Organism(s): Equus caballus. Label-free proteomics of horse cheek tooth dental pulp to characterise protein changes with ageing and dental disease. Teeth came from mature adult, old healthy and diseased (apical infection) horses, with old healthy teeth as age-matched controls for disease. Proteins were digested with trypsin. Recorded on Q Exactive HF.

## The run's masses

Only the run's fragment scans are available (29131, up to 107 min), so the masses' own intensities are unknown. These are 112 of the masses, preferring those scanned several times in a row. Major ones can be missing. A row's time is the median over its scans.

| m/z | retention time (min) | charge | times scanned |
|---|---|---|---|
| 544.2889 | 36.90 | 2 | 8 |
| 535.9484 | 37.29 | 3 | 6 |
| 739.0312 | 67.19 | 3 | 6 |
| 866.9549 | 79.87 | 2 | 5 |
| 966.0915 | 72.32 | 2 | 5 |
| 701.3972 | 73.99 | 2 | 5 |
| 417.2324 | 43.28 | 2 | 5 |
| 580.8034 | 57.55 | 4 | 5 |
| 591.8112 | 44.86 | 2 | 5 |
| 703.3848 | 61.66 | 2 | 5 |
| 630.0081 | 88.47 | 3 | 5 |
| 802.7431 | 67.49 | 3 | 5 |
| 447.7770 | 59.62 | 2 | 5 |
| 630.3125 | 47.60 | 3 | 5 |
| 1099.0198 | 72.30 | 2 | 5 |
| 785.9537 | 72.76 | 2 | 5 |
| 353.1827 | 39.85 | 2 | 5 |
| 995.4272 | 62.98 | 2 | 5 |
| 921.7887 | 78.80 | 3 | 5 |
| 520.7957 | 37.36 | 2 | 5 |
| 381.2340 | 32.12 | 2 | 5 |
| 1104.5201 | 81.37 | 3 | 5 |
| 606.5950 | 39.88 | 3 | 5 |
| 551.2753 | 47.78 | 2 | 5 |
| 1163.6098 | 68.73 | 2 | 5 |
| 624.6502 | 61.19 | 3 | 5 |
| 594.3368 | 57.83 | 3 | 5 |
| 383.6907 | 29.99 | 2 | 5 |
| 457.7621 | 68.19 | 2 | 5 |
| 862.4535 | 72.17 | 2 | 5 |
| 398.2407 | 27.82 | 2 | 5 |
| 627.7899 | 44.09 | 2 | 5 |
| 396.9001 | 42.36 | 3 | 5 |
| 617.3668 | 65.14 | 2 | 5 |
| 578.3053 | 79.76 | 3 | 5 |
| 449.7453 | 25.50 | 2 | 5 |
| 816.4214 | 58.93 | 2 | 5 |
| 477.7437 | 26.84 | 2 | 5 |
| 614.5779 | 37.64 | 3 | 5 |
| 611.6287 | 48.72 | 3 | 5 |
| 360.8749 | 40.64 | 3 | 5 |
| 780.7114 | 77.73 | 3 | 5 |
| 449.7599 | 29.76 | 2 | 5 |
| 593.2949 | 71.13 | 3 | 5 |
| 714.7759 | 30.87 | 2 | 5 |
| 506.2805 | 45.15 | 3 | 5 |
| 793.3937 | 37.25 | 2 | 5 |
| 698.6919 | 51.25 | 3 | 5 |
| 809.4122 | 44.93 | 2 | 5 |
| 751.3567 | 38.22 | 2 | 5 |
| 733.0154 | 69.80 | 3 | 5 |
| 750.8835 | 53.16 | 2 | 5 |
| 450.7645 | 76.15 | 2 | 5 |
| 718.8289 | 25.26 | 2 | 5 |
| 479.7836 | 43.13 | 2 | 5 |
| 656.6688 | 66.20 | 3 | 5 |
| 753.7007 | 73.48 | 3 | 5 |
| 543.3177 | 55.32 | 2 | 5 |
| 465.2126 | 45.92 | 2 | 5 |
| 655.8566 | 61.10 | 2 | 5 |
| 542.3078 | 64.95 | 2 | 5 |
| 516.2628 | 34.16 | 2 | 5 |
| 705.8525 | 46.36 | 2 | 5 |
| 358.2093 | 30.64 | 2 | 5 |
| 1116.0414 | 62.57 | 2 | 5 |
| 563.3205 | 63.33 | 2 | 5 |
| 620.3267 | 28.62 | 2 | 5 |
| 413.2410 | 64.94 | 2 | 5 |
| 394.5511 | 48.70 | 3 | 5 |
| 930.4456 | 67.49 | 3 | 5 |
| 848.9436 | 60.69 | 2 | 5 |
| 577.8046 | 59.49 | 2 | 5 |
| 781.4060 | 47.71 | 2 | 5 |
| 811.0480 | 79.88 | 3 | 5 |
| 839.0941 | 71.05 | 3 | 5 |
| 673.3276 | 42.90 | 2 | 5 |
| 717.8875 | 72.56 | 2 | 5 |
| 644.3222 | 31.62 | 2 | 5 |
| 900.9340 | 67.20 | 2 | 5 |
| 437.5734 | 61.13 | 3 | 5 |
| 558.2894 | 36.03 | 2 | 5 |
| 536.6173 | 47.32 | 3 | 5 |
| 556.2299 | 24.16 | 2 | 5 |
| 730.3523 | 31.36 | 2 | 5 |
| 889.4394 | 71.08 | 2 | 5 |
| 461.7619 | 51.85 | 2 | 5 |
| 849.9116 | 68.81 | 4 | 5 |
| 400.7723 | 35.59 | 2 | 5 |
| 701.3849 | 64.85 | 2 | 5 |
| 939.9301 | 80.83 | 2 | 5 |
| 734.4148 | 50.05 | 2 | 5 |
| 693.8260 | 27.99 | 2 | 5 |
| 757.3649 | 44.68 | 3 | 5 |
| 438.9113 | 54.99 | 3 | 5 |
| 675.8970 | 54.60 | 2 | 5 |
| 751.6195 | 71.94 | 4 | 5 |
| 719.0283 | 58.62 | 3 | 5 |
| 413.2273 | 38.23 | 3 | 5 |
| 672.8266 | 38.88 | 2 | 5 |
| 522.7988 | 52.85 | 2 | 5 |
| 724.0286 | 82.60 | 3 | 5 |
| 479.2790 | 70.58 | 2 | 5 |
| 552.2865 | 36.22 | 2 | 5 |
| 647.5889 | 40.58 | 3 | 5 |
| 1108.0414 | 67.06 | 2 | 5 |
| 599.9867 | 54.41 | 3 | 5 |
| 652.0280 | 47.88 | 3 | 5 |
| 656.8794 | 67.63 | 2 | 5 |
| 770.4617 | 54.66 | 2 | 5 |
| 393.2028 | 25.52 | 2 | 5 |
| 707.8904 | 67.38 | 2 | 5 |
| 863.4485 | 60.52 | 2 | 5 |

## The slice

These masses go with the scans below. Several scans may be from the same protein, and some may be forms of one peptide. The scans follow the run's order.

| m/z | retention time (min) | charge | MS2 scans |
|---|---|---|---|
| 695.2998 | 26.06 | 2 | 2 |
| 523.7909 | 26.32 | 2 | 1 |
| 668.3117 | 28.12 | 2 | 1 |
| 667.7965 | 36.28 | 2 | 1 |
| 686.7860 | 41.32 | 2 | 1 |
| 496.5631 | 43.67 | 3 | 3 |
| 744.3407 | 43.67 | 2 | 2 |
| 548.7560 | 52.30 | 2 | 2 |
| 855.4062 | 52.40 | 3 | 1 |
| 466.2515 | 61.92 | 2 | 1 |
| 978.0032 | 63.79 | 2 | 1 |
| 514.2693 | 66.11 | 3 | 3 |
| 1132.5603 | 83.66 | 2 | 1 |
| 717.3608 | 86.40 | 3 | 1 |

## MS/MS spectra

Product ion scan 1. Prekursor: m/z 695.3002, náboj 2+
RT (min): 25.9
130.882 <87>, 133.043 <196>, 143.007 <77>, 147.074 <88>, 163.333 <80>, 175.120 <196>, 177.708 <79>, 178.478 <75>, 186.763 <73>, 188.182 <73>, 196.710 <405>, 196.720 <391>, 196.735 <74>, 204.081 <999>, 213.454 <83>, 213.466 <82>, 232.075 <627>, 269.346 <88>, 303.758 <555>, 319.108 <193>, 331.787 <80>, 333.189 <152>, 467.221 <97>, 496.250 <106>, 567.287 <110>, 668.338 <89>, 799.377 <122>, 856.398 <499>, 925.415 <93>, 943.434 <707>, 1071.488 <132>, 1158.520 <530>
Interpretation: C[+57.0215]ASQSGMTAYGTR
How sure: 99%
Next best: none
Fragment assignments: a2 at 204.081 | y9 at 943.434 | b2 at 232.075 | y11 at 1158.520 | y8 at 856.398 | a1 at 133.043 | y1 at 175.120 | b3 at 319.108 | y3 at 333.189 | y10 at 1071.488 | y7 at 799.377 | y5 at 567.287 | y4 at 496.250 | y9-H2O at 925.415 | y6 at 668.338

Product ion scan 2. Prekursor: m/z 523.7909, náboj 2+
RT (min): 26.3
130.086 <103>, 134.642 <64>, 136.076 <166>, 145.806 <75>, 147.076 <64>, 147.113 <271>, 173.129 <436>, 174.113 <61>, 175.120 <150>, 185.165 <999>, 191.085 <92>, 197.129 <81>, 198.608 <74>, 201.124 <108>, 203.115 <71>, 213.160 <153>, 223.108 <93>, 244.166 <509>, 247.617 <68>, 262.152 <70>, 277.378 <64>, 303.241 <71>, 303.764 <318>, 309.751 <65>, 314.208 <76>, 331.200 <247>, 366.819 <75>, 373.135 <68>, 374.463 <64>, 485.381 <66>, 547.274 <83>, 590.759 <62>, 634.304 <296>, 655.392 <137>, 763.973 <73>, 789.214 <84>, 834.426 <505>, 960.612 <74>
Interpretation: LVTVSSESPK
How sure: 99%
Next best: none
Fragment assignments: a2 at 185.165 | y2 at 244.166 | y8 at 834.426 | internal VT-CO at 173.129 | y6 at 634.304 | y1 at 147.113 | y3 at 331.200 | b2 at 213.160 | internal VT at 201.124 | y1-NH3 at 130.086 | y5 at 547.274 | b3 at 314.208

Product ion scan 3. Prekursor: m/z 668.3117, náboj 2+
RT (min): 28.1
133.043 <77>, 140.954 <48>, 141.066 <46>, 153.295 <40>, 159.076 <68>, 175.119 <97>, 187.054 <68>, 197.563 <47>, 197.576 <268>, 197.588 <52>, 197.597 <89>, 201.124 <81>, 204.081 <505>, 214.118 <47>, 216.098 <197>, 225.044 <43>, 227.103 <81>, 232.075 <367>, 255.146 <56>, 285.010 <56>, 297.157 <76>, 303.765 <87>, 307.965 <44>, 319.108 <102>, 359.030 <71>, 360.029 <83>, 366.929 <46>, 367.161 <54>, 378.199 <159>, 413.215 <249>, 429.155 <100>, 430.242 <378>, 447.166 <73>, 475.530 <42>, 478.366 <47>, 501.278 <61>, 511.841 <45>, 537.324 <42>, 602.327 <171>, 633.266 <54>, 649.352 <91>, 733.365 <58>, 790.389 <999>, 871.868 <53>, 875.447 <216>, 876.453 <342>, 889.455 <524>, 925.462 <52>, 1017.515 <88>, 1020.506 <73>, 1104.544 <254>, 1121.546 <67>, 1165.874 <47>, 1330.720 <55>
Interpretation: C[+57.0215]ASQVGMTAPGTR
How sure: 99%
Next best: none
Fragment assignments: y8 at 790.389 | y9 at 889.455 | a2 at 204.081 | y4 at 430.242 | b2 at 232.075 | y11 at 1104.544 | y4-NH3 at 413.215 | internal SQ at 216.098 | y6 at 602.327 | b3 at 319.108 | b4-H2O at 429.155 | y1 at 175.119 | y10 at 1017.515 | a1 at 133.043 | b4 at 447.166 | internal AS at 159.076 | y5 at 501.278 | y7 at 733.365 | internal AS-H2O at 141.066
Probably mixed in: GGVTGSPEASISGSK, charge 2, m/z 667.34; its peaks: b3 at 214.118 | y4 at 378.199 | y7 at 649.352 | y9 at 875.447

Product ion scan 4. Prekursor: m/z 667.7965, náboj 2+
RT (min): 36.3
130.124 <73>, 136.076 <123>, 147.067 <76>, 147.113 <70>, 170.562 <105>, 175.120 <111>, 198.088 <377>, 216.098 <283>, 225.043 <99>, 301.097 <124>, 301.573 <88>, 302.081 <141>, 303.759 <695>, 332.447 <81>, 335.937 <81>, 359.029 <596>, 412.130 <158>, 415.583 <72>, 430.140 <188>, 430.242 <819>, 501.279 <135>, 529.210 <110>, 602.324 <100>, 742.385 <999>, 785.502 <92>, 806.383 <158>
Against scan 3, this peptide measures about 1.03 Da lighter. Recurring here: scan 3's y1, y4, y5 and y6.
Interpretation: C[+39.9949]ASQVGM[+15.9949]TAPGTR
How sure: 70%
Next best: anything else (30%)
Fragment assignments: y8-CH4SO at 742.385 | y4 at 430.242 | b4 at 430.140 | b4-H2O at 412.130 | y8 at 806.383 | b3 at 302.081 | y5 at 501.279 | y1 at 175.120 | b5 at 529.210 | y6 at 602.324

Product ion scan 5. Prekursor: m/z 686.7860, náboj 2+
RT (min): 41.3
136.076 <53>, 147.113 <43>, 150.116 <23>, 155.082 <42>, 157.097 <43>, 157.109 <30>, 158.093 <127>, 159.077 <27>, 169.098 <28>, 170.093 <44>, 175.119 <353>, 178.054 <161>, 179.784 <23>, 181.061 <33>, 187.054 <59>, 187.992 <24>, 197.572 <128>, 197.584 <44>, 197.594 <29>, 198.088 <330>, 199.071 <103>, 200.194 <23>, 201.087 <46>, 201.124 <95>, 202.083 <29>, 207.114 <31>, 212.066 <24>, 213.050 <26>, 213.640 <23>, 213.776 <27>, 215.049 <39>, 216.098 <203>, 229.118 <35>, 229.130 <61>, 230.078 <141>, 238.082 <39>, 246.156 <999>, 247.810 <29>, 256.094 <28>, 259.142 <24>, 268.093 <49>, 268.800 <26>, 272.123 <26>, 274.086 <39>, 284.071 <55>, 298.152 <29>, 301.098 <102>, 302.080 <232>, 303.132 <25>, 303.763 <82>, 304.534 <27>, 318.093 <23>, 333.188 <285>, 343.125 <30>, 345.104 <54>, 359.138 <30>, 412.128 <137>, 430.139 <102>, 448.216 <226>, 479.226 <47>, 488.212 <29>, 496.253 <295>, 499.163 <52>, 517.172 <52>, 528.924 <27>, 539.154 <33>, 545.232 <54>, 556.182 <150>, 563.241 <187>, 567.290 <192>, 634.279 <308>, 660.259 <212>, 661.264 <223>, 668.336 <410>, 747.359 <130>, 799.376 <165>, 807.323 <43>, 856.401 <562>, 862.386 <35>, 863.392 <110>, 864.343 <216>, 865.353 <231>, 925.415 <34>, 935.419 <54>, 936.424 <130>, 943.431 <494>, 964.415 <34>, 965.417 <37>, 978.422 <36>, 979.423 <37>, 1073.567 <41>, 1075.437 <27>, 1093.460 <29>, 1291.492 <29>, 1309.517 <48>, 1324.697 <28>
Compared with scan 1, the neutral mass is about 17.03 Da lighter. The peaks in common include scan 1's y1, y3, y4, y5, y6, y7, y8 and y9. Moved by the same mass: that scan's b2 to 215.049, b3 to 302.080.
Interpretation: C[+39.9949]ASQSGMTAYGTR
How sure: 75%
Next best: anything else (25%)
Fragment assignments: y8 at 856.401 | y9 at 943.431 | y6 at 668.336 | y1 at 175.119 | y4 at 496.253 | y3 at 333.188 | b3 at 302.080 | y5 at 567.290 | y7 at 799.376 | b6-H2O at 556.182 | b4-H2O at 412.128 | y1-NH3 at 158.093 | b4 at 430.139 | a2 at 187.054 | b3-H2O at 284.071 | imm(Y) at 136.076 | b5 at 517.172 | b5-H2O at 499.163 | y4-NH3 at 479.226 | a3 at 274.086 | b2 at 215.049 | y9-H2O at 925.415 | y1-H2O at 157.109 | internal SQS at 303.132 | y2-NH3 at 259.142

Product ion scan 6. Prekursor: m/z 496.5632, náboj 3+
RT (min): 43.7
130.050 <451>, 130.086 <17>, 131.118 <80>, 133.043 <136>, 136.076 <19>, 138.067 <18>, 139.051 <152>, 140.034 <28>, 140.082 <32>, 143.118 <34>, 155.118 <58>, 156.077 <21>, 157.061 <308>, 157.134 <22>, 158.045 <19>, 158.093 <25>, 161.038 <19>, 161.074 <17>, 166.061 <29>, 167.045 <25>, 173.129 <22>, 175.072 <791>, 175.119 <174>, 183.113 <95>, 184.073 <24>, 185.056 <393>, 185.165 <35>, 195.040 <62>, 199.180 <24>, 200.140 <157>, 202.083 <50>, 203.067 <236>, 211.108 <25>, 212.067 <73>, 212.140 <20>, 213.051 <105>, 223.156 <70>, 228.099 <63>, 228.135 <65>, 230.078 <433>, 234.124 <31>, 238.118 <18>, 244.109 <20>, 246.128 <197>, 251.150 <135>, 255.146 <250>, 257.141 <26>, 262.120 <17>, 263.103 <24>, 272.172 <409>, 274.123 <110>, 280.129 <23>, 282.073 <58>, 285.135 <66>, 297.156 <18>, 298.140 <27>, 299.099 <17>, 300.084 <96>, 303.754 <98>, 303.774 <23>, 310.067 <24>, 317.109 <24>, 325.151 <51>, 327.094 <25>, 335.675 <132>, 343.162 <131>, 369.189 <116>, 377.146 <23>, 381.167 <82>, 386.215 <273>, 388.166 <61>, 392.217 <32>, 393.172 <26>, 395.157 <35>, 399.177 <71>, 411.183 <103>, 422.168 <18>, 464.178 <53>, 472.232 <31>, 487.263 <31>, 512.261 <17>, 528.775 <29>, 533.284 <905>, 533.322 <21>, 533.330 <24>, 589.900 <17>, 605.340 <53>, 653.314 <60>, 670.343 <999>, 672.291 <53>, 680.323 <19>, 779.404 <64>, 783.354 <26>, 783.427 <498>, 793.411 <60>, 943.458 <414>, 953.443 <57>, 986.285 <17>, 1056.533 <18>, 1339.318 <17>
Interpretation: DSDNLC[+57.0215]LHFNPR
How sure: 99%
Next best: none
Fragment assignments: y5 at 670.343 | y4 at 533.284 | a2 at 175.072 | y6 at 783.427 | internal DN at 230.078 | y7 at 943.458 | y2 at 272.172 | b2-H2O at 185.056 | y3 at 386.215 | y2-NH3 at 255.146 | b2 at 203.067 | internal LC[+57.0215]-CO at 246.128 | y1 at 175.119 | internal NL-CO at 200.140 | imm(C(cam)) at 133.043 | internal LH at 251.150 | y5++ at 335.675 | internal DNL at 343.162 | y3-NH3 at 369.189 | internal LC[+57.0215] at 274.123 | internal C[+57.0215]LH at 411.183 | b3-H2O at 300.084 | internal HFN at 399.177 | internal LH-CO at 223.156 | internal HF at 285.135 | internal NL at 228.135 | internal NLC[+57.0215] at 388.166 | y5-NH3 at 653.314 | internal DN-CO at 202.083 | y6++ at 392.217 | y7++ at 472.232 | internal FN-CO at 234.124 | y8++ at 528.775 | internal HF-CO at 257.141 | y1-NH3 at 158.093 | internal SDN at 317.109 | y8 at 1056.533 | internal LHFN at 512.261 | internal SDN-H2O at 299.099 | internal FN at 262.120

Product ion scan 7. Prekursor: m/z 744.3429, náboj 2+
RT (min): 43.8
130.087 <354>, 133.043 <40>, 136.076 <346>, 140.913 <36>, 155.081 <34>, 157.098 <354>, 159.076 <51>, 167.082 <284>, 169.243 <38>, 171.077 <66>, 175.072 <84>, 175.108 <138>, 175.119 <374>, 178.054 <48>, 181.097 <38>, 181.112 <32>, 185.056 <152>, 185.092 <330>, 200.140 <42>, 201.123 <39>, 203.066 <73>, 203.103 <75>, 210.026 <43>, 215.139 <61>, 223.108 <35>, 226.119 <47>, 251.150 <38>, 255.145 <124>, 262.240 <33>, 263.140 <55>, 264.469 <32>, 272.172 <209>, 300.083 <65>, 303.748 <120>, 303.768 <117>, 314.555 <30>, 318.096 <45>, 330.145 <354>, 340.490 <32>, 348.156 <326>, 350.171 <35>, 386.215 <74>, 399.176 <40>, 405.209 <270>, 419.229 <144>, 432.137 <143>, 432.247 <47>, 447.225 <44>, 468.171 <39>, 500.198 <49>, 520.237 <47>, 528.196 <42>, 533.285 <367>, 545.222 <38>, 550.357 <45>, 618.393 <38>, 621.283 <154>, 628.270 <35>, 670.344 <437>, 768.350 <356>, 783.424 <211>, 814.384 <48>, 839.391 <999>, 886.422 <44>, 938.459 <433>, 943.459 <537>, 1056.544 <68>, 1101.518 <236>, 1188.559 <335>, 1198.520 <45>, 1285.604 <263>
Same neutral mass as scan 6, in a different charge state and at about the same time. Shared peaks include that scan's y1, y2, y3, y4, y5, y6, y7 and y8.
Interpretation: DSDNLC[+57.0215]LHFNPR
How sure: 99%
Next best: none
Fragment assignments: y7 at 943.459 | y5 at 670.344 | y1 at 175.119 | y4 at 533.285 | y10 at 1285.604 | y6 at 783.424 | y2 at 272.172 | b2-H2O at 185.056 | b4 at 432.137 | y2-NH3 at 255.145 | a2 at 175.072 | y3 at 386.215 | b2 at 203.066 | y8 at 1056.544 | b3-H2O at 300.083 | b3 at 318.096 | b5-NH3 at 528.196 | internal HFN at 399.176 | imm(C(cam)) at 133.043 | b5 at 545.222

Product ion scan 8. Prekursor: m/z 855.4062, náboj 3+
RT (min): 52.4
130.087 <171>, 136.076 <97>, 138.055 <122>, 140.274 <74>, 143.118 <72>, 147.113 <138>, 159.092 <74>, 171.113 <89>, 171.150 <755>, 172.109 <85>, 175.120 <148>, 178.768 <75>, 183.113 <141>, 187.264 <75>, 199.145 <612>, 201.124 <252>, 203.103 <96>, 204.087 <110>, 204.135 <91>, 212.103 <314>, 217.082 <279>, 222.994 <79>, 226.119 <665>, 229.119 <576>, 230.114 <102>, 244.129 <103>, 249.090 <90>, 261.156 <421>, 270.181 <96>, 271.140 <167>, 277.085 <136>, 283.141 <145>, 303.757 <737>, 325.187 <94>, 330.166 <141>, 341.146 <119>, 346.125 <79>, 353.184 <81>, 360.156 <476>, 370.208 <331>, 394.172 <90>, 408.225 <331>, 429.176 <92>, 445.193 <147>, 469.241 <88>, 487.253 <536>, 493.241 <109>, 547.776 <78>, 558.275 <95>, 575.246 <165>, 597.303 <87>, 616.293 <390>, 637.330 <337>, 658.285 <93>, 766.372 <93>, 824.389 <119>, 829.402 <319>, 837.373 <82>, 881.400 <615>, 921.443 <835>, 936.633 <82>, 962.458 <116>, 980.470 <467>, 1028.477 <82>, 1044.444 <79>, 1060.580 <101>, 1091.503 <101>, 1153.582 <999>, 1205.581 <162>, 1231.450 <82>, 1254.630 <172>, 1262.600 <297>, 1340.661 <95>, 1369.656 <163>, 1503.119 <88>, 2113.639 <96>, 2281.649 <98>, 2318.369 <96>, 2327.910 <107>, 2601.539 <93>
Interpretation: VVGNPFDSQTEQGPQVDETQFNK
How sure: 99%
Next best: none
Fragment assignments: a2 at 171.150 | y7 at 881.400 | b2 at 199.145 | internal PFD at 360.156 | y8 at 980.470 | y2 at 261.156 | y5 at 637.330 | y3 at 408.225 | b4 at 370.208 | y11 at 1262.600 | y1-NH3 at 130.087 | internal VGN at 271.140 | internal PFDSQ at 575.246 | y10 at 1205.581 | internal VDET at 445.193 | internal QGP at 283.141 | y1 at 147.113 | y8-H2O at 962.458 | y2-NH3 at 244.129 | y9-NH3 at 1091.503 | internal PQV at 325.187 | y6 at 766.372 | b6-NH3 at 597.303 | b10-NH3 at 1028.477 | b4-NH3 at 353.184 | internal DET at 346.125
Probably mixed in: LDIDTPNINVEGPEGK, charge 2, m/z 855.93; its peaks: y2 at 204.135 | b2 at 229.119 | y5 at 487.253 | b5 at 558.275 | y6 at 616.293 | y8 at 829.402 | y11 at 1153.582 | y12 at 1254.630 | y13 at 1369.656

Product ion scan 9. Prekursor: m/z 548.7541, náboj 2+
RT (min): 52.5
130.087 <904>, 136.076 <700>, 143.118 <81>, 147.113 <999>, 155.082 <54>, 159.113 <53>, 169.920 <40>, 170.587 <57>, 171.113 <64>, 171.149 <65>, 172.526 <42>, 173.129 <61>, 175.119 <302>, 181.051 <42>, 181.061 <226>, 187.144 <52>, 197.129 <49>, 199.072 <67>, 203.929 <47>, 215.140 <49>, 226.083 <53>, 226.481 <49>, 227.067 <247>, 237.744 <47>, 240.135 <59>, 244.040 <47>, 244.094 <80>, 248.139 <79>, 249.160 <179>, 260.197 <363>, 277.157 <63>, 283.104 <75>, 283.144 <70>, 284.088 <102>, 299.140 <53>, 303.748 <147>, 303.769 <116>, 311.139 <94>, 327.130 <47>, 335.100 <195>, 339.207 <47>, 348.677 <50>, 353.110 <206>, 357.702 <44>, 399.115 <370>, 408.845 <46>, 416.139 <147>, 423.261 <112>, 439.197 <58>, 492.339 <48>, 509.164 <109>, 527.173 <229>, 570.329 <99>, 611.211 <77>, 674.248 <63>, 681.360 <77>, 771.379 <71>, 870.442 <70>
Interpretation: [-17.0265]-QDGDQFYIK
How sure: 99%
Next best: none
Fragment assignments: y1 at 147.113 | y1-NH3 at 130.087 | imm(Y) at 136.076 | b4 at 399.115 | y2 at 260.197 | b2 at 227.067 | b5 at 527.173 | internal DGDQ at 416.139 | y3 at 423.261 | b5-H2O at 509.164 | b3 at 284.088 | y4 at 570.329 | internal FY at 311.139 | internal DQ at 244.094 | y5-NH3 at 681.360 | y7 at 870.442 | internal FY-CO at 283.144 | a2 at 199.072 | y4-NH3++ at 277.157 | b6 at 674.248 | internal QFY at 439.197

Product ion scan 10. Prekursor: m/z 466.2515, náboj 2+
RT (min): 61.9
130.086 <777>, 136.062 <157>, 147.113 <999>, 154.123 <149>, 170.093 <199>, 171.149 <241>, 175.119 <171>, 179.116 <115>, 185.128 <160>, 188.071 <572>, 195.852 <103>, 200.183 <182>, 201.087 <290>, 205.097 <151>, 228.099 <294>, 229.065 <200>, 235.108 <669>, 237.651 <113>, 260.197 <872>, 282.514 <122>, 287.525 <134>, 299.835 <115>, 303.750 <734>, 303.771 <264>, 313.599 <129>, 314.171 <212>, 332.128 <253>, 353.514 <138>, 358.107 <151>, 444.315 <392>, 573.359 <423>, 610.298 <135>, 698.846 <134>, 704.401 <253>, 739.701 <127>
Interpretation: [+42.0106]-ANMEALLK
How sure: 99%
Next best: none
Fragment assignments: y1 at 147.113 | y2 at 260.197 | y1-NH3 at 130.086 | y5 at 573.359 | y4 at 444.315 | b2 at 228.099 | y6 at 704.401 | internal MEA at 332.128 | internal EAL at 314.171

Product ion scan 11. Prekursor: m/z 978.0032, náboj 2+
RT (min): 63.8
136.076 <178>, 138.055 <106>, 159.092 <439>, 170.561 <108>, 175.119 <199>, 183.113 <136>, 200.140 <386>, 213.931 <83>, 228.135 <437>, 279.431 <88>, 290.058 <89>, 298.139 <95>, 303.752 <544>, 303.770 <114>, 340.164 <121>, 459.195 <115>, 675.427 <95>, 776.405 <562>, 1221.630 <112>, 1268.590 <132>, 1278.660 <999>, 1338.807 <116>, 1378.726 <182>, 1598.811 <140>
Interpretation: no confident match

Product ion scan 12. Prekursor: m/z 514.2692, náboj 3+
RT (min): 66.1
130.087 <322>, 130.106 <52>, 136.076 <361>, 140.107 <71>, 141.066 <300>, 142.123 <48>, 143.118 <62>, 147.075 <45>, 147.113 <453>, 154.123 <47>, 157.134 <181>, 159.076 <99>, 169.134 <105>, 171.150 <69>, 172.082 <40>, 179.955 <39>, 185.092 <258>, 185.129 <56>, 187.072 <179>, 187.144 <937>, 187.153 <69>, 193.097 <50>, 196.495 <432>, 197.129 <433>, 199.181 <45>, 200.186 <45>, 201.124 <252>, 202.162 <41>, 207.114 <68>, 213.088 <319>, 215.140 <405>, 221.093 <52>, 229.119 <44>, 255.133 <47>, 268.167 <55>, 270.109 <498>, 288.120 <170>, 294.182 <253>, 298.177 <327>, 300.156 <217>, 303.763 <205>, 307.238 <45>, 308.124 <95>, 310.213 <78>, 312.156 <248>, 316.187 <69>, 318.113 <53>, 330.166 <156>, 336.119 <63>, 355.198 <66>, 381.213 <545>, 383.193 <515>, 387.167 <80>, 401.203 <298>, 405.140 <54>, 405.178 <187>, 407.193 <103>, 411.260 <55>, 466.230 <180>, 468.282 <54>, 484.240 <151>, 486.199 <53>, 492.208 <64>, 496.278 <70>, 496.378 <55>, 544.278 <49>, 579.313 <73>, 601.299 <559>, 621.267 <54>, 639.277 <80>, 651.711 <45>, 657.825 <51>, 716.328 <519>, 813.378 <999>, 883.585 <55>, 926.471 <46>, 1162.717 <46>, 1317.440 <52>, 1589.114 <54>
Interpretation: ADLTITLPDGYSFK
How sure: 99%
Next best: none
Fragment assignments: y7 at 813.378 | internal LT-CO at 187.144 | y5 at 601.299 | y3 at 381.213 | y6 at 716.328 | b4-H2O at 383.193 | internal PDG at 270.109 | y1 at 147.113 | internal LT-H2O at 197.129 | internal LT at 215.140 | imm(Y) at 136.076 | internal TIT-H2O at 298.177 | y1-NH3 at 130.087 | internal PD at 213.088 | b4 at 401.203 | internal PD-CO at 185.092 | y2 at 294.182 | internal DL-CO at 201.124 | internal DLT-H2O at 312.156 | b3 at 300.156 | b2 at 187.072 | internal DLT at 330.166 | y7++ at 407.193 | a2 at 159.076 | internal GYS at 308.124 | b5-H2O at 496.278 | internal TIT at 316.187 | internal DGY at 336.119 | internal GY at 221.093 | internal GY-CO at 193.097 | y4 at 544.278 | y8 at 926.471 | internal DL at 229.119

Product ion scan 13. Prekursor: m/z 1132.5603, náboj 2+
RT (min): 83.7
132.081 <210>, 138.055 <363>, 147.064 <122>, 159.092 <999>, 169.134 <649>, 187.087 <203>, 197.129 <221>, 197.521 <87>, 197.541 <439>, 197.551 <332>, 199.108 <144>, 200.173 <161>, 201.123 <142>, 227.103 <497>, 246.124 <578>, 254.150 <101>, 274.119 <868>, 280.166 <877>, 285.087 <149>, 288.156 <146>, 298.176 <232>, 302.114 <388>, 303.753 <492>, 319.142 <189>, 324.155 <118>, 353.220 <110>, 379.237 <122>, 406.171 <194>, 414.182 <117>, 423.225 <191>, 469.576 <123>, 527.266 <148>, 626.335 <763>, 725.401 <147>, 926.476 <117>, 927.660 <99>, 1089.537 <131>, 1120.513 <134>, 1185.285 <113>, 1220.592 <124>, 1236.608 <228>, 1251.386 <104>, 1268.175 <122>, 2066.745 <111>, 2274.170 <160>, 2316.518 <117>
Interpretation: VPVGC[+57.0215]LVSNYFPEPVTVSWN
How sure: 90%
Next best: none
Fragment assignments: imm(W) at 159.092 | internal PVT-H2O at 280.166 | b6 at 626.335 | a2 at 169.134 | y2-NH3 at 302.114 | internal PVT at 298.176 | b11 at 1236.608 | b2 at 197.129 | y3 at 406.171 | internal PEPV at 423.225 | y2 at 319.142 | internal PVGC[+57.0215]L at 527.266 | b7 at 725.401 | internal TVS at 288.156 | b10 at 1089.537 | internal PEP at 324.155 | b9 at 926.476 | internal PVGC[+57.0215] at 414.182 | b4 at 353.220 | internal PVG at 254.150

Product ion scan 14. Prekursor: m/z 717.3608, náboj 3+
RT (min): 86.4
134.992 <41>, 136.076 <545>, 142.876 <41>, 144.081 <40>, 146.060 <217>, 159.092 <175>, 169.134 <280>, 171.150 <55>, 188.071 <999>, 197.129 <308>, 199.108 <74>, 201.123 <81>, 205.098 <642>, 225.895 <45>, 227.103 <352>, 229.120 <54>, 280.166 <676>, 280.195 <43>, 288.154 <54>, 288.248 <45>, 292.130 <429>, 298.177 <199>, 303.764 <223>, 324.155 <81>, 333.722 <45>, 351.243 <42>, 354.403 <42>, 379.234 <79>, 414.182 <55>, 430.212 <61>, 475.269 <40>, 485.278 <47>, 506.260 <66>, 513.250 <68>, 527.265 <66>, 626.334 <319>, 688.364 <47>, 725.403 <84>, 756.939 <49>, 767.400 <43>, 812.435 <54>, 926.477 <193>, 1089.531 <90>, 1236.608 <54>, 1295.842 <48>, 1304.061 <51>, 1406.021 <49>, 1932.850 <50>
Compared with scan 13, this peptide measures about 114.05 Da lighter. Shared peaks include scan 13's b2, b6, b7, b9, b10 and b11. Moved by the same mass: that scan's y2 to 205.098 (y1 here), y3 to 292.130 (y2 here).
Interpretation: VPVGC[+57.0215]LVSNYFPEPVTVSW
How sure: 99%
Next best: none
Fragment assignments: internal PVT-H2O at 280.166 | y1 at 205.098 | imm(Y) at 136.076 | y2 at 292.130 | internal PE at 227.103 | b6 at 626.334 | b2 at 197.129 | a2 at 169.134 | internal PVT at 298.177 | b9 at 926.477 | imm(W) at 159.092 | b10 at 1089.531 | b7 at 725.403 | internal PEP at 324.155 | internal VT at 201.123 | internal PE-CO at 199.108 | b5 at 513.250 | internal PVGC[+57.0215]L at 527.265 | internal VGC[+57.0215]L at 430.212 | internal PVGC[+57.0215] at 414.182 | b8 at 812.435 | b11 at 1236.608 | internal TVS at 288.154 | y6 at 688.364

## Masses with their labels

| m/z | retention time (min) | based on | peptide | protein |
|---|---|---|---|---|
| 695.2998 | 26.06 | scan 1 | C[+57.0215]ASQSGMTAYGTR | CNN2 |
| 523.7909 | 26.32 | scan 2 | LVTVSSESPK | IGHM |
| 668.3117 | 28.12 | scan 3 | C[+57.0215]ASQVGMTAPGTR | CNN2 |
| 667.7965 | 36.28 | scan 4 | C[+39.9949]ASQVGM[+15.9949]TAPGTR (uncertain) | CNN2, if the peptide is right |
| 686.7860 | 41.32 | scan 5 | C[+39.9949]ASQSGMTAYGTR (uncertain) | CNN2, if the peptide is right |
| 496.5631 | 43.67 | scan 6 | DSDNLC[+57.0215]LHFNPR | Galectin (A0A9L0RP68) |
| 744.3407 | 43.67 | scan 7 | DSDNLC[+57.0215]LHFNPR | Galectin (A0A9L0RP68) |
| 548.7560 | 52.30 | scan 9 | [-17.0265]-QDGDQFYIK | CRABP1 |
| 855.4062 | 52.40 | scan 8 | VVGNPFDSQTEQGPQVDETQFNK | ALDH2 |
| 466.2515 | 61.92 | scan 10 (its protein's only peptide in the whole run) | [+42.0106]-ANMEALLK | FN3KRP (rests on one peptide) |
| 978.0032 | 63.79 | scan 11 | unknown | - |
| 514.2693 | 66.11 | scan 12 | ADLTITLPDGYSFK | Galectin (A0A9L0RP68) |
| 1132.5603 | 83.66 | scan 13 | VPVGC[+57.0215]LVSNYFPEPVTVSWN | IGHM |
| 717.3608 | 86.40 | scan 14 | VPVGC[+57.0215]LVSNYFPEPVTVSW | IGHM |

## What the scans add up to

- Scans 1 and 3: 2 peptides of Calponin (CNN2, A0A3Q2HEE5). These scans cover residues 136-148 and 176-188 of its 270 residues. Scans 4 and 5 may belong here too.
- Scans 2, 13 and 14: 3 peptides of Immunoglobulin heavy constant mu (IGHM, H9GZQ9). These scans cover residues 125-134 and 152-171 of its 525 residues.
- Scans 6, 7 and 12: 2 peptides of Galectin (A0A9L0RP68). These scans cover residues 38-49 and 95-108 of its 149 residues.